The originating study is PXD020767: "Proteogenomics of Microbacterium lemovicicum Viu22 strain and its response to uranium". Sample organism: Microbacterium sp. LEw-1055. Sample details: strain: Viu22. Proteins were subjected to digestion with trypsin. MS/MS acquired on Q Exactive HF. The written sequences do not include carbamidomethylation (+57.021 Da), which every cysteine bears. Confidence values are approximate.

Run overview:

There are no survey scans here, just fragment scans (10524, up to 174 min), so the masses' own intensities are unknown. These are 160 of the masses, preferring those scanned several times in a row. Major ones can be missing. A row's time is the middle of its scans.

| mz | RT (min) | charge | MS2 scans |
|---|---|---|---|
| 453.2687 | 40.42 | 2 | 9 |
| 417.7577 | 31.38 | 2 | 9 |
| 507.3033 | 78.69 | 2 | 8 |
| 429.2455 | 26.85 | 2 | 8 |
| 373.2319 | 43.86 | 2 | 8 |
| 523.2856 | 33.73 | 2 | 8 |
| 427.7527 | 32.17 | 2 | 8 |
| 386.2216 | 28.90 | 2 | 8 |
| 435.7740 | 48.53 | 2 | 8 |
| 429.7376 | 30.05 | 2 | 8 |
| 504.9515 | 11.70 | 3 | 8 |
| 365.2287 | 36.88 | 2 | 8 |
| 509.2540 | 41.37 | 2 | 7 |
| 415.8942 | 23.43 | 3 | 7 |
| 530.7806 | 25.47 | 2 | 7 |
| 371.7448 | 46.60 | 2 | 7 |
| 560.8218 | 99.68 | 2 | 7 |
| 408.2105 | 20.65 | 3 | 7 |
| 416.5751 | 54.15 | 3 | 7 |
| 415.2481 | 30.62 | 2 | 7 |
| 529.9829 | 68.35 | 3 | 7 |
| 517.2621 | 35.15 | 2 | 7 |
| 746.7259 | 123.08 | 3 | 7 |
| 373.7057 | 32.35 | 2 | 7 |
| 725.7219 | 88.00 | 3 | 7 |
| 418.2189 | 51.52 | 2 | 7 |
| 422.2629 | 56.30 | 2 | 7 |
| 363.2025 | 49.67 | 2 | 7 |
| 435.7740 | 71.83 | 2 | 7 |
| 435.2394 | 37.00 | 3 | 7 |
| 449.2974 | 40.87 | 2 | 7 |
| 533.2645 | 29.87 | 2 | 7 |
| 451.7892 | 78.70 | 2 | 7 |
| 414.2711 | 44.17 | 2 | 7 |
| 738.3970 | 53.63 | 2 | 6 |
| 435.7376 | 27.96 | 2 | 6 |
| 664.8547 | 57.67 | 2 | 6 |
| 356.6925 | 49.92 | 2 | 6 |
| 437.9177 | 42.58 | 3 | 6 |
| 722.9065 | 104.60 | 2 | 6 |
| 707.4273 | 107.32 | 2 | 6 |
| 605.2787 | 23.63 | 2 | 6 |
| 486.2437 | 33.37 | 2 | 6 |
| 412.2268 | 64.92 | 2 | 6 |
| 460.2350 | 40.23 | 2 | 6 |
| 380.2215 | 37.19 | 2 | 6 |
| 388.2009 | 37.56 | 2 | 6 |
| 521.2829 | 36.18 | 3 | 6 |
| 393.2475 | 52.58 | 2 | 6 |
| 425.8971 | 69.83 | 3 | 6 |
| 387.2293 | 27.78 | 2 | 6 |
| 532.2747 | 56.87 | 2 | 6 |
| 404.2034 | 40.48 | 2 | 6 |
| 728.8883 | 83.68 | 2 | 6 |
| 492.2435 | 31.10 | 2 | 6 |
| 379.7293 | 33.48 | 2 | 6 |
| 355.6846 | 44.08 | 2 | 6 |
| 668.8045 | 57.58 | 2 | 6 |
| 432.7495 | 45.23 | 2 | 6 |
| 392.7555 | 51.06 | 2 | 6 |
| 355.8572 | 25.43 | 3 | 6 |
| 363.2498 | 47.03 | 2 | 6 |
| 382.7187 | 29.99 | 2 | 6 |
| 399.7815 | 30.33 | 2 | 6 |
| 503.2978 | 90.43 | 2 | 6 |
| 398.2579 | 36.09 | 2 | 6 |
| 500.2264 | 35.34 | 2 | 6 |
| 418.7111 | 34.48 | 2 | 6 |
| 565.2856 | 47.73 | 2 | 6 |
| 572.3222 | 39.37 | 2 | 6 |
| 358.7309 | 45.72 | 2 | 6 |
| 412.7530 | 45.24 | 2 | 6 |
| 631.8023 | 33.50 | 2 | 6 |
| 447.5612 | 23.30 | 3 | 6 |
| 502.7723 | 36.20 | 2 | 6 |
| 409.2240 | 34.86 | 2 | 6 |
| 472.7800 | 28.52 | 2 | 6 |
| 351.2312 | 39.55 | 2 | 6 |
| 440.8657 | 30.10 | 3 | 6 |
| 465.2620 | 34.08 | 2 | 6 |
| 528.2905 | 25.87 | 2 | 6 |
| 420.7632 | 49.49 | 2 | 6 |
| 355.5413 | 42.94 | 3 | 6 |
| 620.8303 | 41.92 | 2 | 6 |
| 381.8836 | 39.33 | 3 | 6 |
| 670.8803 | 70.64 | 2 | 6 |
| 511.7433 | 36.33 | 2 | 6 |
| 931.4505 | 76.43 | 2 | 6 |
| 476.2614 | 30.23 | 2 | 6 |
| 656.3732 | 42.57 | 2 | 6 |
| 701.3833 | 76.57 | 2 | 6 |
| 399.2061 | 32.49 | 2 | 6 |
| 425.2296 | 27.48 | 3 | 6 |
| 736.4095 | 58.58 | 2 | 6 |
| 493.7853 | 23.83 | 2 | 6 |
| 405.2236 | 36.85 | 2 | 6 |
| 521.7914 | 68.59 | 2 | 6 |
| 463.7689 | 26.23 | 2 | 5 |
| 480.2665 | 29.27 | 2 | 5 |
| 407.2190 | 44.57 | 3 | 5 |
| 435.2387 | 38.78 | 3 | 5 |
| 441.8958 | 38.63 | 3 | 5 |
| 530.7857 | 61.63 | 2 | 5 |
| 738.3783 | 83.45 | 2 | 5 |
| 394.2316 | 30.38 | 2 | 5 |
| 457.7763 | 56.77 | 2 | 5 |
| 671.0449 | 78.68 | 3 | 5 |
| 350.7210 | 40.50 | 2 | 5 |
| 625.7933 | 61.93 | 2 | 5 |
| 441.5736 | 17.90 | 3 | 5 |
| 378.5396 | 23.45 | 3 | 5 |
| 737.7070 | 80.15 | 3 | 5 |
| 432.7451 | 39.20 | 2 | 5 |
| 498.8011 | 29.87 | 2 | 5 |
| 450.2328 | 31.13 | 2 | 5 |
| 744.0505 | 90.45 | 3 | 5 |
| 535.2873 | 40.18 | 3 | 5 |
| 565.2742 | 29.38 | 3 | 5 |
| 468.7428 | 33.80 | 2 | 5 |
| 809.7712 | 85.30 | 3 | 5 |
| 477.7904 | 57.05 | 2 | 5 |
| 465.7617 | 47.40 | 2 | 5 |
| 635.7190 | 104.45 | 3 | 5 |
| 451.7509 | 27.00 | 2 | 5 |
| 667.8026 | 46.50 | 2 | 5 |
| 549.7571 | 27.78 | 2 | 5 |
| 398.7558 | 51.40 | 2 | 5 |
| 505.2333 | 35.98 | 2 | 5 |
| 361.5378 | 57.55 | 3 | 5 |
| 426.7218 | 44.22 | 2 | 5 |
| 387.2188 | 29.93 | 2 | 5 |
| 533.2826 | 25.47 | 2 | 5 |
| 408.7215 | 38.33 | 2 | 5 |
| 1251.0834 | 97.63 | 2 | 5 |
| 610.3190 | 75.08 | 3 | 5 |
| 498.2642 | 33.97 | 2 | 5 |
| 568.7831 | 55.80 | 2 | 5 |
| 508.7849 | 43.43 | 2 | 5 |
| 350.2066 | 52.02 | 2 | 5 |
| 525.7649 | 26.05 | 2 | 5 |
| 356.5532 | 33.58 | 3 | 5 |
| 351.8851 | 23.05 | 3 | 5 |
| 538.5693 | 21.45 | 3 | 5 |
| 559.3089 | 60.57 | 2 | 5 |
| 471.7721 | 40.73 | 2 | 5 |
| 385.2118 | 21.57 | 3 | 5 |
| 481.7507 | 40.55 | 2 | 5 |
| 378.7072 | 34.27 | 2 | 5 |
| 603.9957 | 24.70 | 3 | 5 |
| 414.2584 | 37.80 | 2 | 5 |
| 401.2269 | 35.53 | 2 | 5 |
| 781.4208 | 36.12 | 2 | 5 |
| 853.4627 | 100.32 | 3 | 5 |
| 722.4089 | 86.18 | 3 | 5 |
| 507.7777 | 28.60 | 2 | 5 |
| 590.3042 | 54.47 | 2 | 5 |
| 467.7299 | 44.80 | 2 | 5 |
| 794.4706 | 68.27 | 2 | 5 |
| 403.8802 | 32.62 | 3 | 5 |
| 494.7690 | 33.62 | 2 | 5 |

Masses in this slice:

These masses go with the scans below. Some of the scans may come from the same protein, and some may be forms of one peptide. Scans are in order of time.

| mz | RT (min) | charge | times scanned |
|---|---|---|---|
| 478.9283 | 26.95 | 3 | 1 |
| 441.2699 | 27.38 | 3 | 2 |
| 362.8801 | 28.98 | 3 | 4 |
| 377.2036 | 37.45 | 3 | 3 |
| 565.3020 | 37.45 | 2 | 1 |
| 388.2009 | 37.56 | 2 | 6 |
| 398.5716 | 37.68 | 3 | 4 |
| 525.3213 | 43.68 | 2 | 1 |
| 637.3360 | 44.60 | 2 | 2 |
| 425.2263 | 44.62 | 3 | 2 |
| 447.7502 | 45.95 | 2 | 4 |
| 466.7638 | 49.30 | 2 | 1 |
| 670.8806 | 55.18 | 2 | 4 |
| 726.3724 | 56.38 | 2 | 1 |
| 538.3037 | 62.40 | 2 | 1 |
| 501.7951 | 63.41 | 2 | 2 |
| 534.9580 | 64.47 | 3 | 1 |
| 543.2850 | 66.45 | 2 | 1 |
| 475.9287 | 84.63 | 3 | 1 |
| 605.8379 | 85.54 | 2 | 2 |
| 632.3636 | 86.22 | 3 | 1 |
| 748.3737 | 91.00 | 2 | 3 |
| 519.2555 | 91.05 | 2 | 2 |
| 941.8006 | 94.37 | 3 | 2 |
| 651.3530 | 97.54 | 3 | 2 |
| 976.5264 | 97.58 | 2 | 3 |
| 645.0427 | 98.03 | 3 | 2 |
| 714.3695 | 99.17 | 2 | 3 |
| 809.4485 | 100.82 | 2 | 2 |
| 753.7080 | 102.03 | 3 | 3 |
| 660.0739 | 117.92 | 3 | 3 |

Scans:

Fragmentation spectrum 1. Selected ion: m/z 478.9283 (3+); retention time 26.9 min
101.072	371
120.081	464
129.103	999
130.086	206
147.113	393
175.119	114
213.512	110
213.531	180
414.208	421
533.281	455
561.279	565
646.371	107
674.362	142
Putative peptide: RAEGFLQSGDKVK (fairly high)
Annotated peaks: y1 147.113 | b4 414.208 | b5 561.279 | b6 674.362 | y1-H2O 129.103 | y1-NH3 130.086 | a5 533.281 | a6 646.371 | immonium Q 101.072 | immonium F 120.081

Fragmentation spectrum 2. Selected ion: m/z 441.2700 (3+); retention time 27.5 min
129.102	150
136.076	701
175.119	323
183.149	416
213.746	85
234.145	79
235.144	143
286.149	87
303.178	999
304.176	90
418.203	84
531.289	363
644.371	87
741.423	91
Putative peptide: KGKVPAPIIDQR (high)
From: Trigger factor (tig, A0AAD3X5Z6, Microbacterium maritypicum)
Annotated peaks: y1 175.119 | y2 303.178 | y3 418.203 | y4 531.289 | y5 644.371 | y6 741.423 | y2-NH3 286.149

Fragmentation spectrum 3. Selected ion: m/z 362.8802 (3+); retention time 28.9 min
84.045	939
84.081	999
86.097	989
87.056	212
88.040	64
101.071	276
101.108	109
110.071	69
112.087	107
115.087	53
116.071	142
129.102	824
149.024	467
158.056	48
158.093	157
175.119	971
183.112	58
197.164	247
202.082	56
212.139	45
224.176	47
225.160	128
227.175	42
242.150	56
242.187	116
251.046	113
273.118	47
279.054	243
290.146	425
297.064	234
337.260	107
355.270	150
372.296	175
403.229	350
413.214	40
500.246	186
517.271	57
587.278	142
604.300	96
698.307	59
Putative peptide: KLLQSNLDR (high)
Annotated peaks: y1 175.119 | y2 290.146 | y3 403.229 | y4 517.271 | y5 604.300 | b2 242.187 | b3 355.270 | y1-NH3 158.093 | y2-NH3 273.118 | y4-NH3 500.246 | y5-NH3 587.278 | b2-H2O 224.176 | b2-NH3 225.160 | b3-H2O 337.260 | a1 101.108 | int(SN) 202.082 | int(LL) 227.175 | int(LQ) 242.150 | immonium Q-NH3 84.045 | immonium K-NH3 84.081 | immonium L/I 86.097 | immonium N 87.056 | immonium D 88.040 | immonium Q 101.071 | immonium R-NH3 112.087

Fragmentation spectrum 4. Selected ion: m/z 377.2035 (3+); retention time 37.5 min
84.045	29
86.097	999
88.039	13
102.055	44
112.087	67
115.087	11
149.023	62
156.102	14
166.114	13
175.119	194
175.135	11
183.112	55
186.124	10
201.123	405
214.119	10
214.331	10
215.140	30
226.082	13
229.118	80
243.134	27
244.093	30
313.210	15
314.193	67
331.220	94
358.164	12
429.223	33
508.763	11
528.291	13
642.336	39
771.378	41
Putative peptide: IDIENVDRR (high)
Annotated peaks: y1 175.119 | y2 331.220 | y2²⁺ 166.114 | y8²⁺ 508.763 | b2 229.118 | y2-H2O 313.210 | y2-NH3 314.193 | y3-NH3 429.223 | y4-NH3 528.291 | y5-NH3 642.336 | y6-NH3 771.378 | a2 201.123 | int(NV-CO) 186.124 | int(NV) 214.119 | int(IE-CO) 215.140 | int(EN-H2O) 226.082 | int(IE) 243.134 | int(EN) 244.093 | int(DIE) 358.164 | immonium E-H2O 84.045 | immonium L/I 86.097 | immonium D 88.039 | immonium E 102.055 | immonium R-NH3 112.087

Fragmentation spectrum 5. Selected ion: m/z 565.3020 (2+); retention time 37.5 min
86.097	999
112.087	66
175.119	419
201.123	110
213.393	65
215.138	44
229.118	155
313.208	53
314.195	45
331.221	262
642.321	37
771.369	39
Same neutral mass as scan 4, in a different charge state and at about the same time. Recurring here: scan 4's b2, y1 and y2.
Putative peptide: IDIENVDRR (fairly high)
Annotated peaks: y1 175.119 | y2 331.221 | b2 229.118 | y2-H2O 313.208 | y2-NH3 314.195 | y5-NH3 642.321 | y6-NH3 771.369 | a2 201.123 | immonium L/I 86.097 | immonium R-NH3 112.087

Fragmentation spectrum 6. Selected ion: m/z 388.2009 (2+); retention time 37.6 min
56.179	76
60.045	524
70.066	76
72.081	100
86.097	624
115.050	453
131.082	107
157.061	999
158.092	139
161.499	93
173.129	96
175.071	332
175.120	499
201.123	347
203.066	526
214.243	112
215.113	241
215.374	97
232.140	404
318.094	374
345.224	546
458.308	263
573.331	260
Putative peptide: SDDILGR (high)
From: DNA-directed RNA polymerase subunit beta (rpoB, A0A4Y3QKB9, Microbacterium testaceum)
Annotated peaks: y1 175.120 | y2 232.140 | y3 345.224 | y4 458.308 | y5 573.331 | b2 203.066 | b3 318.094 | y1-NH3 158.092 | y2-NH3 215.113 | a1 60.045 | a2 175.071 | immonium L/I 86.097

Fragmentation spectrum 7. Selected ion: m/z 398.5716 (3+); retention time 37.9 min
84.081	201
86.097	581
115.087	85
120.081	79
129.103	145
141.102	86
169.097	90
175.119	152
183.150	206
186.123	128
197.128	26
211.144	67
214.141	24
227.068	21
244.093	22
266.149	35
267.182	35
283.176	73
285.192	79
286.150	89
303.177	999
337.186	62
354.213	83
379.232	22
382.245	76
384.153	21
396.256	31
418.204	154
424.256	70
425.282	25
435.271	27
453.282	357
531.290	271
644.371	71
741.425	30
Compared with scan 2, the neutral mass is about 128.10 Da lighter. Recurring here: scan 2's y1, y2, y3, y4, y5 and y6.
Putative peptide: GKVPAPIIDQR (high)
From: Trigger factor (tig, A0AAD3X5Z6, Microbacterium maritypicum)
Annotated peaks: y1 175.119 | y2 303.177 | y3 418.204 | y4 531.290 | y4²⁺ 266.149 | y5 644.371 | y6 741.425 | b2 186.123 | b3 285.192 | b4 382.245 | b5 453.282 | y2-NH3 286.150 | b2-NH3 169.097 | b3-H2O 267.182 | b5-H2O 435.271 | int(PI-CO) 183.150 | int(VP) 197.128 | int(PI) 211.144 | int(DQ) 244.093 | int(PAPI) 379.232 | immonium K-NH3 84.081 | immonium L/I 86.097

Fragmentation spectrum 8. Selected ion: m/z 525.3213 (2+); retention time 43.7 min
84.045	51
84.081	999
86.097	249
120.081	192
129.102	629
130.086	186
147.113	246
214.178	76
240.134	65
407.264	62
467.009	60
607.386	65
Putative peptide: KQSVTVFLK (fairly high)
From: DNA-directed RNA polymerase subunit beta (rpoB, A0A4Y3QKB9, Microbacterium testaceum)
Annotated peaks: y1 147.113 | y3 407.264 | y5 607.386 | y1-H2O 129.102 | y1-NH3 130.086 | b2-NH3 240.134 | immonium Q-NH3 84.045 | immonium K-NH3 84.081 | immonium L/I 86.097 | immonium F 120.081

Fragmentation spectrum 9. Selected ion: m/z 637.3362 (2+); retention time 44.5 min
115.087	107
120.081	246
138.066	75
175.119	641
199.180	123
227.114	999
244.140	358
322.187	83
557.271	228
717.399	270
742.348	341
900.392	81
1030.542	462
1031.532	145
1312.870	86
Putative peptide: SRPTDANPLFR (high)
Annotated peaks: y1 175.119 | y2 322.187 | y6 717.399 | b2 244.140 | b5 557.271 | b7 742.348 | b2-NH3 227.114 | immonium F 120.081

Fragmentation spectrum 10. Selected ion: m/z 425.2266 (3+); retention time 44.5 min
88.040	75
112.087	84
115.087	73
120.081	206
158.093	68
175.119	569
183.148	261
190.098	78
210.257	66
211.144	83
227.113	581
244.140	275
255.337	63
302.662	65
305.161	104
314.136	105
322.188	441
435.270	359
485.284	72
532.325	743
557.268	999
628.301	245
The same neutral mass as scan 9, in a different charge state and at about the same time. The peaks in common include that scan's b2, b5, y1 and y2.
Putative peptide: SRPTDANPLFR (high)
Annotated peaks: y1 175.119 | y2 322.188 | y3 435.270 | y4 532.325 | b2 244.140 | b5 557.268 | b6 628.301 | y1-NH3 158.093 | y2-NH3 305.161 | b2-NH3 227.113 | int(PL-CO) 183.148 | int(PL) 211.144 | int(PTD) 314.136 | immonium D 88.040 | immonium R-NH3 112.087 | immonium F 120.081

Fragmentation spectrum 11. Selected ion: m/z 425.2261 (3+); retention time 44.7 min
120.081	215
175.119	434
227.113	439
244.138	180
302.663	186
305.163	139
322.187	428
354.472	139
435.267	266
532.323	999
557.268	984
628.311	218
The same neutral mass as scan 9, in a different charge state and at about the same time. The peaks in common include scan 9's b2, b5, y1 and y2.
Putative peptide: SRPTDANPLFR (high)
Annotated peaks: y1 175.119 | y2 322.187 | y3 435.267 | y4 532.323 | b2 244.138 | b5 557.268 | b6 628.311 | y2-NH3 305.163 | b2-NH3 227.113 | immonium F 120.081

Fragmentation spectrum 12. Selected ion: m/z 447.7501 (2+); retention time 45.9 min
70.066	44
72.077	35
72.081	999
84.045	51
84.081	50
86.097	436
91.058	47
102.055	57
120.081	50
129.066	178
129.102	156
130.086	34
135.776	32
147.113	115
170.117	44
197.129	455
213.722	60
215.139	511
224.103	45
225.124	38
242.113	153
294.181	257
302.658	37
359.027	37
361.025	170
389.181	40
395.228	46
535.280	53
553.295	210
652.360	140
Putative peptide: EIVGTTFK (high)
From: Pyruvate kinase (pyk, A0A2T7WHM2, Microbacterium testaceum)
Annotated peaks: y1 147.113 | y2 294.181 | y3 395.228 | y5 553.295 | y6 652.360 | y1-H2O 129.102 | y1-NH3 130.086 | y5-H2O 535.280 | b2-H2O 225.124 | a1 102.055 | a2 215.139 | immonium V 72.081 | immonium E-H2O 84.045 | immonium K-NH3 84.081 | immonium L/I 86.097 | immonium F 120.081

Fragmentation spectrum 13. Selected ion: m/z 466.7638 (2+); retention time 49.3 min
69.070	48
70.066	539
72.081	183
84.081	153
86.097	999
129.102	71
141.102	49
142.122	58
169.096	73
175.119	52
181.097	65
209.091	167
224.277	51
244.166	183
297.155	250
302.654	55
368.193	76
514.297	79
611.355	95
Putative peptide: [-17.0265]-QPIPAQAPK (high)
Annotated peaks: y2 244.166 | y5 514.297 | y6 611.355 | b2 209.091 | y1-H2O 129.102 | a2 181.097 | int(PA-CO) 141.102 | int(PA) 169.096 | int(PAQ) 297.155 | int(PAQA) 368.193 | immonium P 70.066 | immonium K-NH3 84.081 | immonium L/I 86.097

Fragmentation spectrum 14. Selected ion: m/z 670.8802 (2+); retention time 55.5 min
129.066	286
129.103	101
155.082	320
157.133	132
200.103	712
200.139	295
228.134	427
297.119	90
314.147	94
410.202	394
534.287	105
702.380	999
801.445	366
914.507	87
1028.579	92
Putative peptide: GAAINIVPASTGAAK (fairly high)
From: Glyceraldehyde-3-phosphate dehydrogenase (NS220_03895, A0A147F0M0, Microbacterium testaceum)
Annotated peaks: y6 534.287 | y8 702.380 | y9 801.445 | y11 1028.579 | b2 129.066 | b3 200.103 | y1-H2O 129.103 | y2-H2O 200.139 | b5-NH3 410.202 | int(IN) 228.134

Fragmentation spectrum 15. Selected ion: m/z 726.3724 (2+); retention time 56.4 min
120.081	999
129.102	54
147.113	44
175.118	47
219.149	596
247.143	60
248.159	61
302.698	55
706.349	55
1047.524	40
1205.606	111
Putative peptide: FVGTGGNLEETVTK (fairly high)
Annotated peaks: y1 147.113 | y2 248.159 | y6 706.349 | y10 1047.524 | y12 1205.606 | b2 247.143 | y1-H2O 129.102 | a2 219.149 | immonium F 120.081

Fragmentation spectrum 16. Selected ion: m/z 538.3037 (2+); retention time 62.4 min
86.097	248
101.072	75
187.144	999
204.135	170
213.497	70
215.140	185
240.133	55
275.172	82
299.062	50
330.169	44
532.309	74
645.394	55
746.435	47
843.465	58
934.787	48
Putative peptide: TLDTLGSLAGK (high)
Annotated peaks: y2 204.135 | y3 275.172 | y6 532.309 | y7 645.394 | y8 746.435 | b2 215.140 | b3 330.169 | y9-H2O 843.465 | a2 187.144 | immonium L/I 86.097

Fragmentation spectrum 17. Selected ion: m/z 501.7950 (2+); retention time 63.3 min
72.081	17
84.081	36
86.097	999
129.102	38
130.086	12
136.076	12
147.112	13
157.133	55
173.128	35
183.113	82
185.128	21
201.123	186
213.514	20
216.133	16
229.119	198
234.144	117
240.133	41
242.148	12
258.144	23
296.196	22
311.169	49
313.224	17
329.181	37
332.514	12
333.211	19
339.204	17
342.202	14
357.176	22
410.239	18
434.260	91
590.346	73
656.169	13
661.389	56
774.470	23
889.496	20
Putative peptide: IDLAGVTVSK (high)
Annotated peaks: y1 147.112 | y2 234.144 | y3 333.211 | y4 434.260 | y6 590.346 | y7 661.389 | y8 774.470 | y9 889.496 | b2 229.119 | b3 342.202 | y1-H2O 129.102 | y1-NH3 130.086 | y2-H2O 216.133 | a2 201.123 | int(LA-CO) 157.133 | int(LA) 185.128 | int(GVT-H2O) 240.133 | int(LAG) 242.148 | int(GVT) 258.144 | int(AGVT) 329.181 | int(DLAG) 357.176 | immonium V 72.081 | immonium K-NH3 84.081 | immonium L/I 86.097

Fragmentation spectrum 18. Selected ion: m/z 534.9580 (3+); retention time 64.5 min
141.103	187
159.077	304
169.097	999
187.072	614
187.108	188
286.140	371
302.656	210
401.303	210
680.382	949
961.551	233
Putative peptide: GEVDVAAPALPLHASR (fairly high)
Annotated peaks: y6 680.382 | y9 961.551 | b2 187.072 | b3 286.140 | a2 159.077 | int(AP-CO) 141.103 | int(AP) 169.097

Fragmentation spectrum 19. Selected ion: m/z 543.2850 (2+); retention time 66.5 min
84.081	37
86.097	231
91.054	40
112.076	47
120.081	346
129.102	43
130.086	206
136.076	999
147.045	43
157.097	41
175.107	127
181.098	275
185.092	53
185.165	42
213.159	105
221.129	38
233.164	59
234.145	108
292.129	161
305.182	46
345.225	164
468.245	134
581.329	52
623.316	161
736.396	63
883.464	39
Putative peptide: TTFIYDAVR (high)
Annotated peaks: y3 345.225 | y5 623.316 | y6 736.396 | y7 883.464 | b2-H2O 185.092 | a2 175.107 | immonium L/I 86.097 | immonium F 120.081 | immonium Y 136.076

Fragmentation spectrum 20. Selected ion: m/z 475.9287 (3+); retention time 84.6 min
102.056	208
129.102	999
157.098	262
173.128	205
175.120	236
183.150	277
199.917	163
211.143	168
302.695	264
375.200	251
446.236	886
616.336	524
Putative peptide: GVTPLAAAEGLAAER (fairly high)
From: Leucine dehydrogenase (ldh_1, A0A4Y3QLJ8, Microbacterium testaceum)
Annotated peaks: y1 175.120 | y3 375.200 | y4 446.236 | y6 616.336 | b2 157.098 | a2 129.102 | int(PL-CO) 183.150 | int(PL) 211.143 | immonium E 102.056

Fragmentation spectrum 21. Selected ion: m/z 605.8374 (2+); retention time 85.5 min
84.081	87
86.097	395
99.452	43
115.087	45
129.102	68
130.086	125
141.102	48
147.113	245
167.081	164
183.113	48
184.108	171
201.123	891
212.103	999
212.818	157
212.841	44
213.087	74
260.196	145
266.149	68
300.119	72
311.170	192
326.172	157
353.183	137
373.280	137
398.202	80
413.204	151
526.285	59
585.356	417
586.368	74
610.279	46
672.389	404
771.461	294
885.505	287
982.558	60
Putative peptide: DLPNVSPDLLK (high)
From: DNA-directed RNA polymerase subunit beta (rpoB, A0A4Y3QKB9, Microbacterium testaceum)
Annotated peaks: y1 147.113 | y2 260.196 | y3 373.280 | y5 585.356 | y6 672.389 | y7 771.461 | y8 885.505 | y9 982.558 | b3 326.172 | y1-H2O 129.102 | y1-NH3 130.086 | a2 201.123 | int(PN-CO) 184.108 | int(PN) 212.103 | int(PD) 213.087 | int(SPD) 300.119 | int(PNV) 311.170 | int(PNVS) 398.202 | int(SPDL) 413.204 | int(PNVSPD) 610.279 | immonium K-NH3 84.081 | immonium L/I 86.097

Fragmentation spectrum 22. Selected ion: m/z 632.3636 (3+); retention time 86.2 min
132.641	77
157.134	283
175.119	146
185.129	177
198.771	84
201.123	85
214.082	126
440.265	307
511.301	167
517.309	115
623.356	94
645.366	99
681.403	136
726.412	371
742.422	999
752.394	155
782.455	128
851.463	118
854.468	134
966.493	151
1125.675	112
Putative peptide: VRELLDQVSLPQALASR (fairly high)
Annotated peaks: y1 175.119 | y5 517.309 | y6 645.366 | y7 742.422 | b6 726.412 | b7 854.468 | int(AL-CO) 157.134 | int(AL) 185.129 | int(SL) 201.123

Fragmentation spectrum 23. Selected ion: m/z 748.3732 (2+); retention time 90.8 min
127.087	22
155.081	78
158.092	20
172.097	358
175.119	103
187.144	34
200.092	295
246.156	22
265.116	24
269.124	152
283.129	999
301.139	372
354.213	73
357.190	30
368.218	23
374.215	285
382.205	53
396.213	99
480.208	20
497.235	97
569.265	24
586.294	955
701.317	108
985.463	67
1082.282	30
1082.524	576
Putative peptide: unidentified

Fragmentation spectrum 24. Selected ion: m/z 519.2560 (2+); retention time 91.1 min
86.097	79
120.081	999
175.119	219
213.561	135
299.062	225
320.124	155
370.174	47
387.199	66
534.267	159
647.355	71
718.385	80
Putative peptide: DGFALFPDR (high)
From: Threonine--tRNA ligase (thrS, A0A147F646, Microbacterium testaceum)
Annotated peaks: y1 175.119 | y3 387.199 | y4 534.267 | y5 647.355 | y6 718.385 | b3 320.124 | y3-NH3 370.174 | immonium L/I 86.097 | immonium F 120.081

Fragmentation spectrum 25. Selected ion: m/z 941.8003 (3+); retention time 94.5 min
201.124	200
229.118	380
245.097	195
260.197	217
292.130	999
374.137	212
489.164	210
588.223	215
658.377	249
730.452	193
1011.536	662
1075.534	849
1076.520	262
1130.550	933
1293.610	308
Putative peptide: KSTLEVEDDIYQVEVPM[+15.9949]EDVVEIK (low)
From: Transcription termination/antitermination protein NusG (nusG, A0A4Y3QNS8, Microbacterium testaceum), if the peptide is right
Annotated peaks: y2 260.197 | y9 1075.534 | b6 658.377 | b10 1130.550 | b11 1293.610 | y9-CH4SO 1011.536 | int(EV-CO) 201.124 | int(EV) 229.118 | int(PM[+15.9949]) 245.097 | int(YQ) 292.130 | int(PM[+15.9949]E) 374.137 | int(PM[+15.9949]ED) 489.164

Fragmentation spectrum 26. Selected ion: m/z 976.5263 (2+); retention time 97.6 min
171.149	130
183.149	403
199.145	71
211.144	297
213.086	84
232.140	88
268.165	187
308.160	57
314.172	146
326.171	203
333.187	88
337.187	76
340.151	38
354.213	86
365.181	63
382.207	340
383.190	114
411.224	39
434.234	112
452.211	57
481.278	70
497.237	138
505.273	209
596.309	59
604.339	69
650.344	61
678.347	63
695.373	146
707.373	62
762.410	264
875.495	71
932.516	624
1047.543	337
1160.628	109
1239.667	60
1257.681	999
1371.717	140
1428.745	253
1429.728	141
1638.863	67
Putative peptide: VVDPLGNPIDGLGTVATTGR (high)
Annotated peaks: y2 232.140 | y3 333.187 | y4 434.234 | y5 505.273 | y6 604.339 | y8 762.410 | y9 875.495 | y10 932.516 | y11 1047.543 | y12 1160.628 | y13 1257.681 | y14 1371.717 | y15 1428.745 | b2 199.145 | b3 314.172 | b4 411.224 | b7 695.373 | y13-H2O 1239.667 | b7-NH3 678.347 | a2 171.149 | int(PL-CO) 183.149 | int(PL) 211.144 | int(DP) 213.086 | int(PLG) 268.165 | int(DPL) 326.171 | int(PLGN) 382.207 | int(DPLG) 383.190

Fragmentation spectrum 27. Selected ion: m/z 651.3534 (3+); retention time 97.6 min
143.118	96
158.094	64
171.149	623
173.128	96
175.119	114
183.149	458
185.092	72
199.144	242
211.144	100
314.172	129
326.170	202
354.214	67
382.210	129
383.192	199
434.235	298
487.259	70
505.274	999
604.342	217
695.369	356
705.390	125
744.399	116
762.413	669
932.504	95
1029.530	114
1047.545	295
The same neutral mass as scan 26, at another charge and at about the same time. The peaks in common include scan 26's b2, b3, b7, y4, y5, y6, y8 and y11.
Putative peptide: VVDPLGNPIDGLGTVATTGR (high)
Annotated peaks: y1 175.119 | y4 434.235 | y5 505.274 | y6 604.342 | y7 705.390 | y8 762.413 | y11 1047.545 | b2 199.144 | b3 314.172 | b7 695.369 | y1-NH3 158.094 | y5-H2O 487.259 | y8-H2O 744.399 | y11-H2O 1029.530 | a2 171.149 | int(PL-CO) 183.149 | int(PL) 211.144 | int(DPL) 326.170 | int(PLGN) 382.210 | int(DPLG) 383.192

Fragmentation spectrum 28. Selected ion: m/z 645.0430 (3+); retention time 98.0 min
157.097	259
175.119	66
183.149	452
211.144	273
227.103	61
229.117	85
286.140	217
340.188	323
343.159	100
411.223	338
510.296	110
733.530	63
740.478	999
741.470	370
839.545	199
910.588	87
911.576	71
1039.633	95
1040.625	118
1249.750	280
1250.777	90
Putative peptide: GDLGVELPLEAVPIVQKR (fairly high)
From: Pyruvate kinase (pyk, A0A2T7WHM2, Microbacterium testaceum)
Annotated peaks: y1 175.119 | y6 740.478 | y7 839.545 | y8 910.588 | y9 1039.633 | y11 1249.750 | b3 286.140 | b4 343.159 | int(GV) 157.097 | int(LP-CO) 183.149 | int(LP) 211.144 | int(DL) 229.117 | int(ELP) 340.188 | int(PLEA) 411.223

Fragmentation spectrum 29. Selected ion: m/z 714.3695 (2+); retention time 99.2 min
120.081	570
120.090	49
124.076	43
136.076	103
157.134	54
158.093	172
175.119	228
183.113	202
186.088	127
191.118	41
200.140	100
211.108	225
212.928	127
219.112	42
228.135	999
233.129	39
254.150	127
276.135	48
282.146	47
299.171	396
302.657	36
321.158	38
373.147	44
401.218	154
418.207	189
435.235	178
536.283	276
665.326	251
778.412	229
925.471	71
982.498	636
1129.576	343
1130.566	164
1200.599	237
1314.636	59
Putative peptide: INAFGFIETPYR (high)
From: DNA-directed RNA polymerase subunit beta (rpoB, A0A4Y3QKB9, Microbacterium testaceum)
Annotated peaks: y1 175.119 | y3 435.235 | y4 536.283 | y5 665.326 | y6 778.412 | y7 925.471 | y8 982.498 | y9 1129.576 | y10 1200.599 | y11 1314.636 | b2 228.135 | b3 299.171 | y1-NH3 158.093 | y2-NH3 321.158 | y3-NH3 418.207 | b2-NH3 211.108 | b3-NH3 282.146 | a2 200.140 | int(NA) 186.088 | int(AF-CO) 191.118 | int(AF) 219.112 | int(AFG) 276.135 | immonium F 120.081 | immonium Y 136.076

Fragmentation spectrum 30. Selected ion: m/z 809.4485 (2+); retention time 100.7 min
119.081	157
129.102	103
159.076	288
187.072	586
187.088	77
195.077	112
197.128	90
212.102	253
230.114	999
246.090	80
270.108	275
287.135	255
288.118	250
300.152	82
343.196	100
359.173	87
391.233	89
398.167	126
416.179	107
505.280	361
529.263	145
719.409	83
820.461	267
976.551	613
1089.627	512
Putative peptide: GETQILGVTTLNMLK (high)
From: Polyribonucleotide nucleotidyltransferase (pnp, A0A147FAR1, Microbacterium testaceum)
Annotated peaks: y3 391.233 | y4 505.280 | y6 719.409 | y7 820.461 | y9 976.551 | y10 1089.627 | b2 187.072 | b3 288.118 | b4 416.179 | b5 529.263 | y1-H2O 129.102 | b3-H2O 270.108 | b4-H2O 398.167 | a2 159.076 | int(TQ-H2O) 212.102 | int(TQ) 230.114 | int(NM) 246.090 | int(TQI) 343.196 | int(LNM) 359.173

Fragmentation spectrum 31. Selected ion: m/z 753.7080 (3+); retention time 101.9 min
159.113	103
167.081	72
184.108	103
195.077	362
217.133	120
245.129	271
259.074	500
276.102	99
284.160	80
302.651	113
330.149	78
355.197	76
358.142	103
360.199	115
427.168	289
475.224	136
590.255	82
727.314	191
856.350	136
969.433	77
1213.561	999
Putative peptide: QM[+15.9949]VSVATSLIPFLEHDDANR (fairly high)
From: DNA-directed RNA polymerase subunit beta (rpoB, A0A4Y3QKB9, Microbacterium testaceum)
Annotated peaks: y3 360.199 | y4 475.224 | y5 590.255 | y6 727.314 | y7 856.350 | y8 969.433 | y10 1213.561 | b2 276.102 | b2-NH3 259.074 | b3-NH3 358.142 | int(PF-CO) 217.133 | int(PF) 245.129

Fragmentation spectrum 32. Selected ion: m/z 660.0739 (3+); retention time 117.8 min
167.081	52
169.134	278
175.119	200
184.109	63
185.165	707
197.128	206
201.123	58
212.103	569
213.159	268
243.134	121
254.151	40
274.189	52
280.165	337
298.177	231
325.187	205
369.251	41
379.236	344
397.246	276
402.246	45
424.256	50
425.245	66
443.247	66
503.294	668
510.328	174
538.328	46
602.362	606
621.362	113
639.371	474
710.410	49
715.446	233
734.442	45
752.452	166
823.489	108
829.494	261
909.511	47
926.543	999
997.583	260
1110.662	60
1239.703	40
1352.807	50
Putative peptide: unknown

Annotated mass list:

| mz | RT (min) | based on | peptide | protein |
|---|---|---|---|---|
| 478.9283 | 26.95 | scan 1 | RAEGFLQSGDKVK | - |
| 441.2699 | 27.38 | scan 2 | KGKVPAPIIDQR | tig |
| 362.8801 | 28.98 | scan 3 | KLLQSNLDR | - |
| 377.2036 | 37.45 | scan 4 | IDIENVDRR | - |
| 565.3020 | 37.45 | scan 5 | IDIENVDRR | - |
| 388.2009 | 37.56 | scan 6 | SDDILGR | rpoB |
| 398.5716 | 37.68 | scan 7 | GKVPAPIIDQR | tig |
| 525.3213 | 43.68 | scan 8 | KQSVTVFLK | rpoB |
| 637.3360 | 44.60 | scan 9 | SRPTDANPLFR | - |
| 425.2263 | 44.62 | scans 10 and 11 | SRPTDANPLFR | - |
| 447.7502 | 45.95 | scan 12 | EIVGTTFK | pyk |
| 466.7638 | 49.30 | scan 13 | [-17.0265]-QPIPAQAPK | - |
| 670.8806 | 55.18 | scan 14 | GAAINIVPASTGAAK | Glyceraldehyde-3-phosphate dehydrogenase (A0A147F0M0) |
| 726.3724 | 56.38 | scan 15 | FVGTGGNLEETVTK | - |
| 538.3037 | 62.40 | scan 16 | TLDTLGSLAGK | - |
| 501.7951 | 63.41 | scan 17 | IDLAGVTVSK | - |
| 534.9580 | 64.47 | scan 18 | GEVDVAAPALPLHASR | - |
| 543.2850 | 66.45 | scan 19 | TTFIYDAVR | - |
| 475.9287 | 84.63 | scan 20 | GVTPLAAAEGLAAER | Leucine dehydrogenase (A0A4Y3QLJ8) |
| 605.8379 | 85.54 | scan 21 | DLPNVSPDLLK | rpoB |
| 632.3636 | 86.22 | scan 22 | VRELLDQVSLPQALASR | - |
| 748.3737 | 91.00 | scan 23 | unassigned | - |
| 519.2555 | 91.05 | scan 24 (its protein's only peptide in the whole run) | DGFALFPDR | thrS (rests on one peptide) |
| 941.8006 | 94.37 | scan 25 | KSTLEVEDDIYQVEVPM[+15.9949]EDVVEIK (uncertain) | nusG, if the peptide is right |
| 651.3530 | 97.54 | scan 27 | VVDPLGNPIDGLGTVATTGR | - |
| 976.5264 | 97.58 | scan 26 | VVDPLGNPIDGLGTVATTGR | - |
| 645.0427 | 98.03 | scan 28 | GDLGVELPLEAVPIVQKR | pyk |
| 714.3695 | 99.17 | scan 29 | INAFGFIETPYR | rpoB |
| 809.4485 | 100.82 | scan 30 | GETQILGVTTLNMLK | pnp |
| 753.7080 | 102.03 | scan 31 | QM[+15.9949]VSVATSLIPFLEHDDANR | rpoB |
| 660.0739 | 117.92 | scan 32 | unassigned | - |

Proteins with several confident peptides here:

- Scans 2 and 7: 2 peptides of Trigger factor (tig, A0AAD3X5Z6, Microbacterium maritypicum). These scans cover residues 47-58 of its 489 residues.
- Scans 6, 8, 21, 29 and 31: 5 peptides of DNA-directed RNA polymerase subunit beta (rpoB, A0A4Y3QKB9, Microbacterium testaceum). These scans cover residues 219-227, 495-506, 575-594, 762-772 and 1081-1087 of its 1165 residues.
- Scans 12 and 28: 2 peptides of Pyruvate kinase (pyk, A0A2T7WHM2, Microbacterium testaceum). These scans cover residues 102-109 and 242-259 of its 481 residues.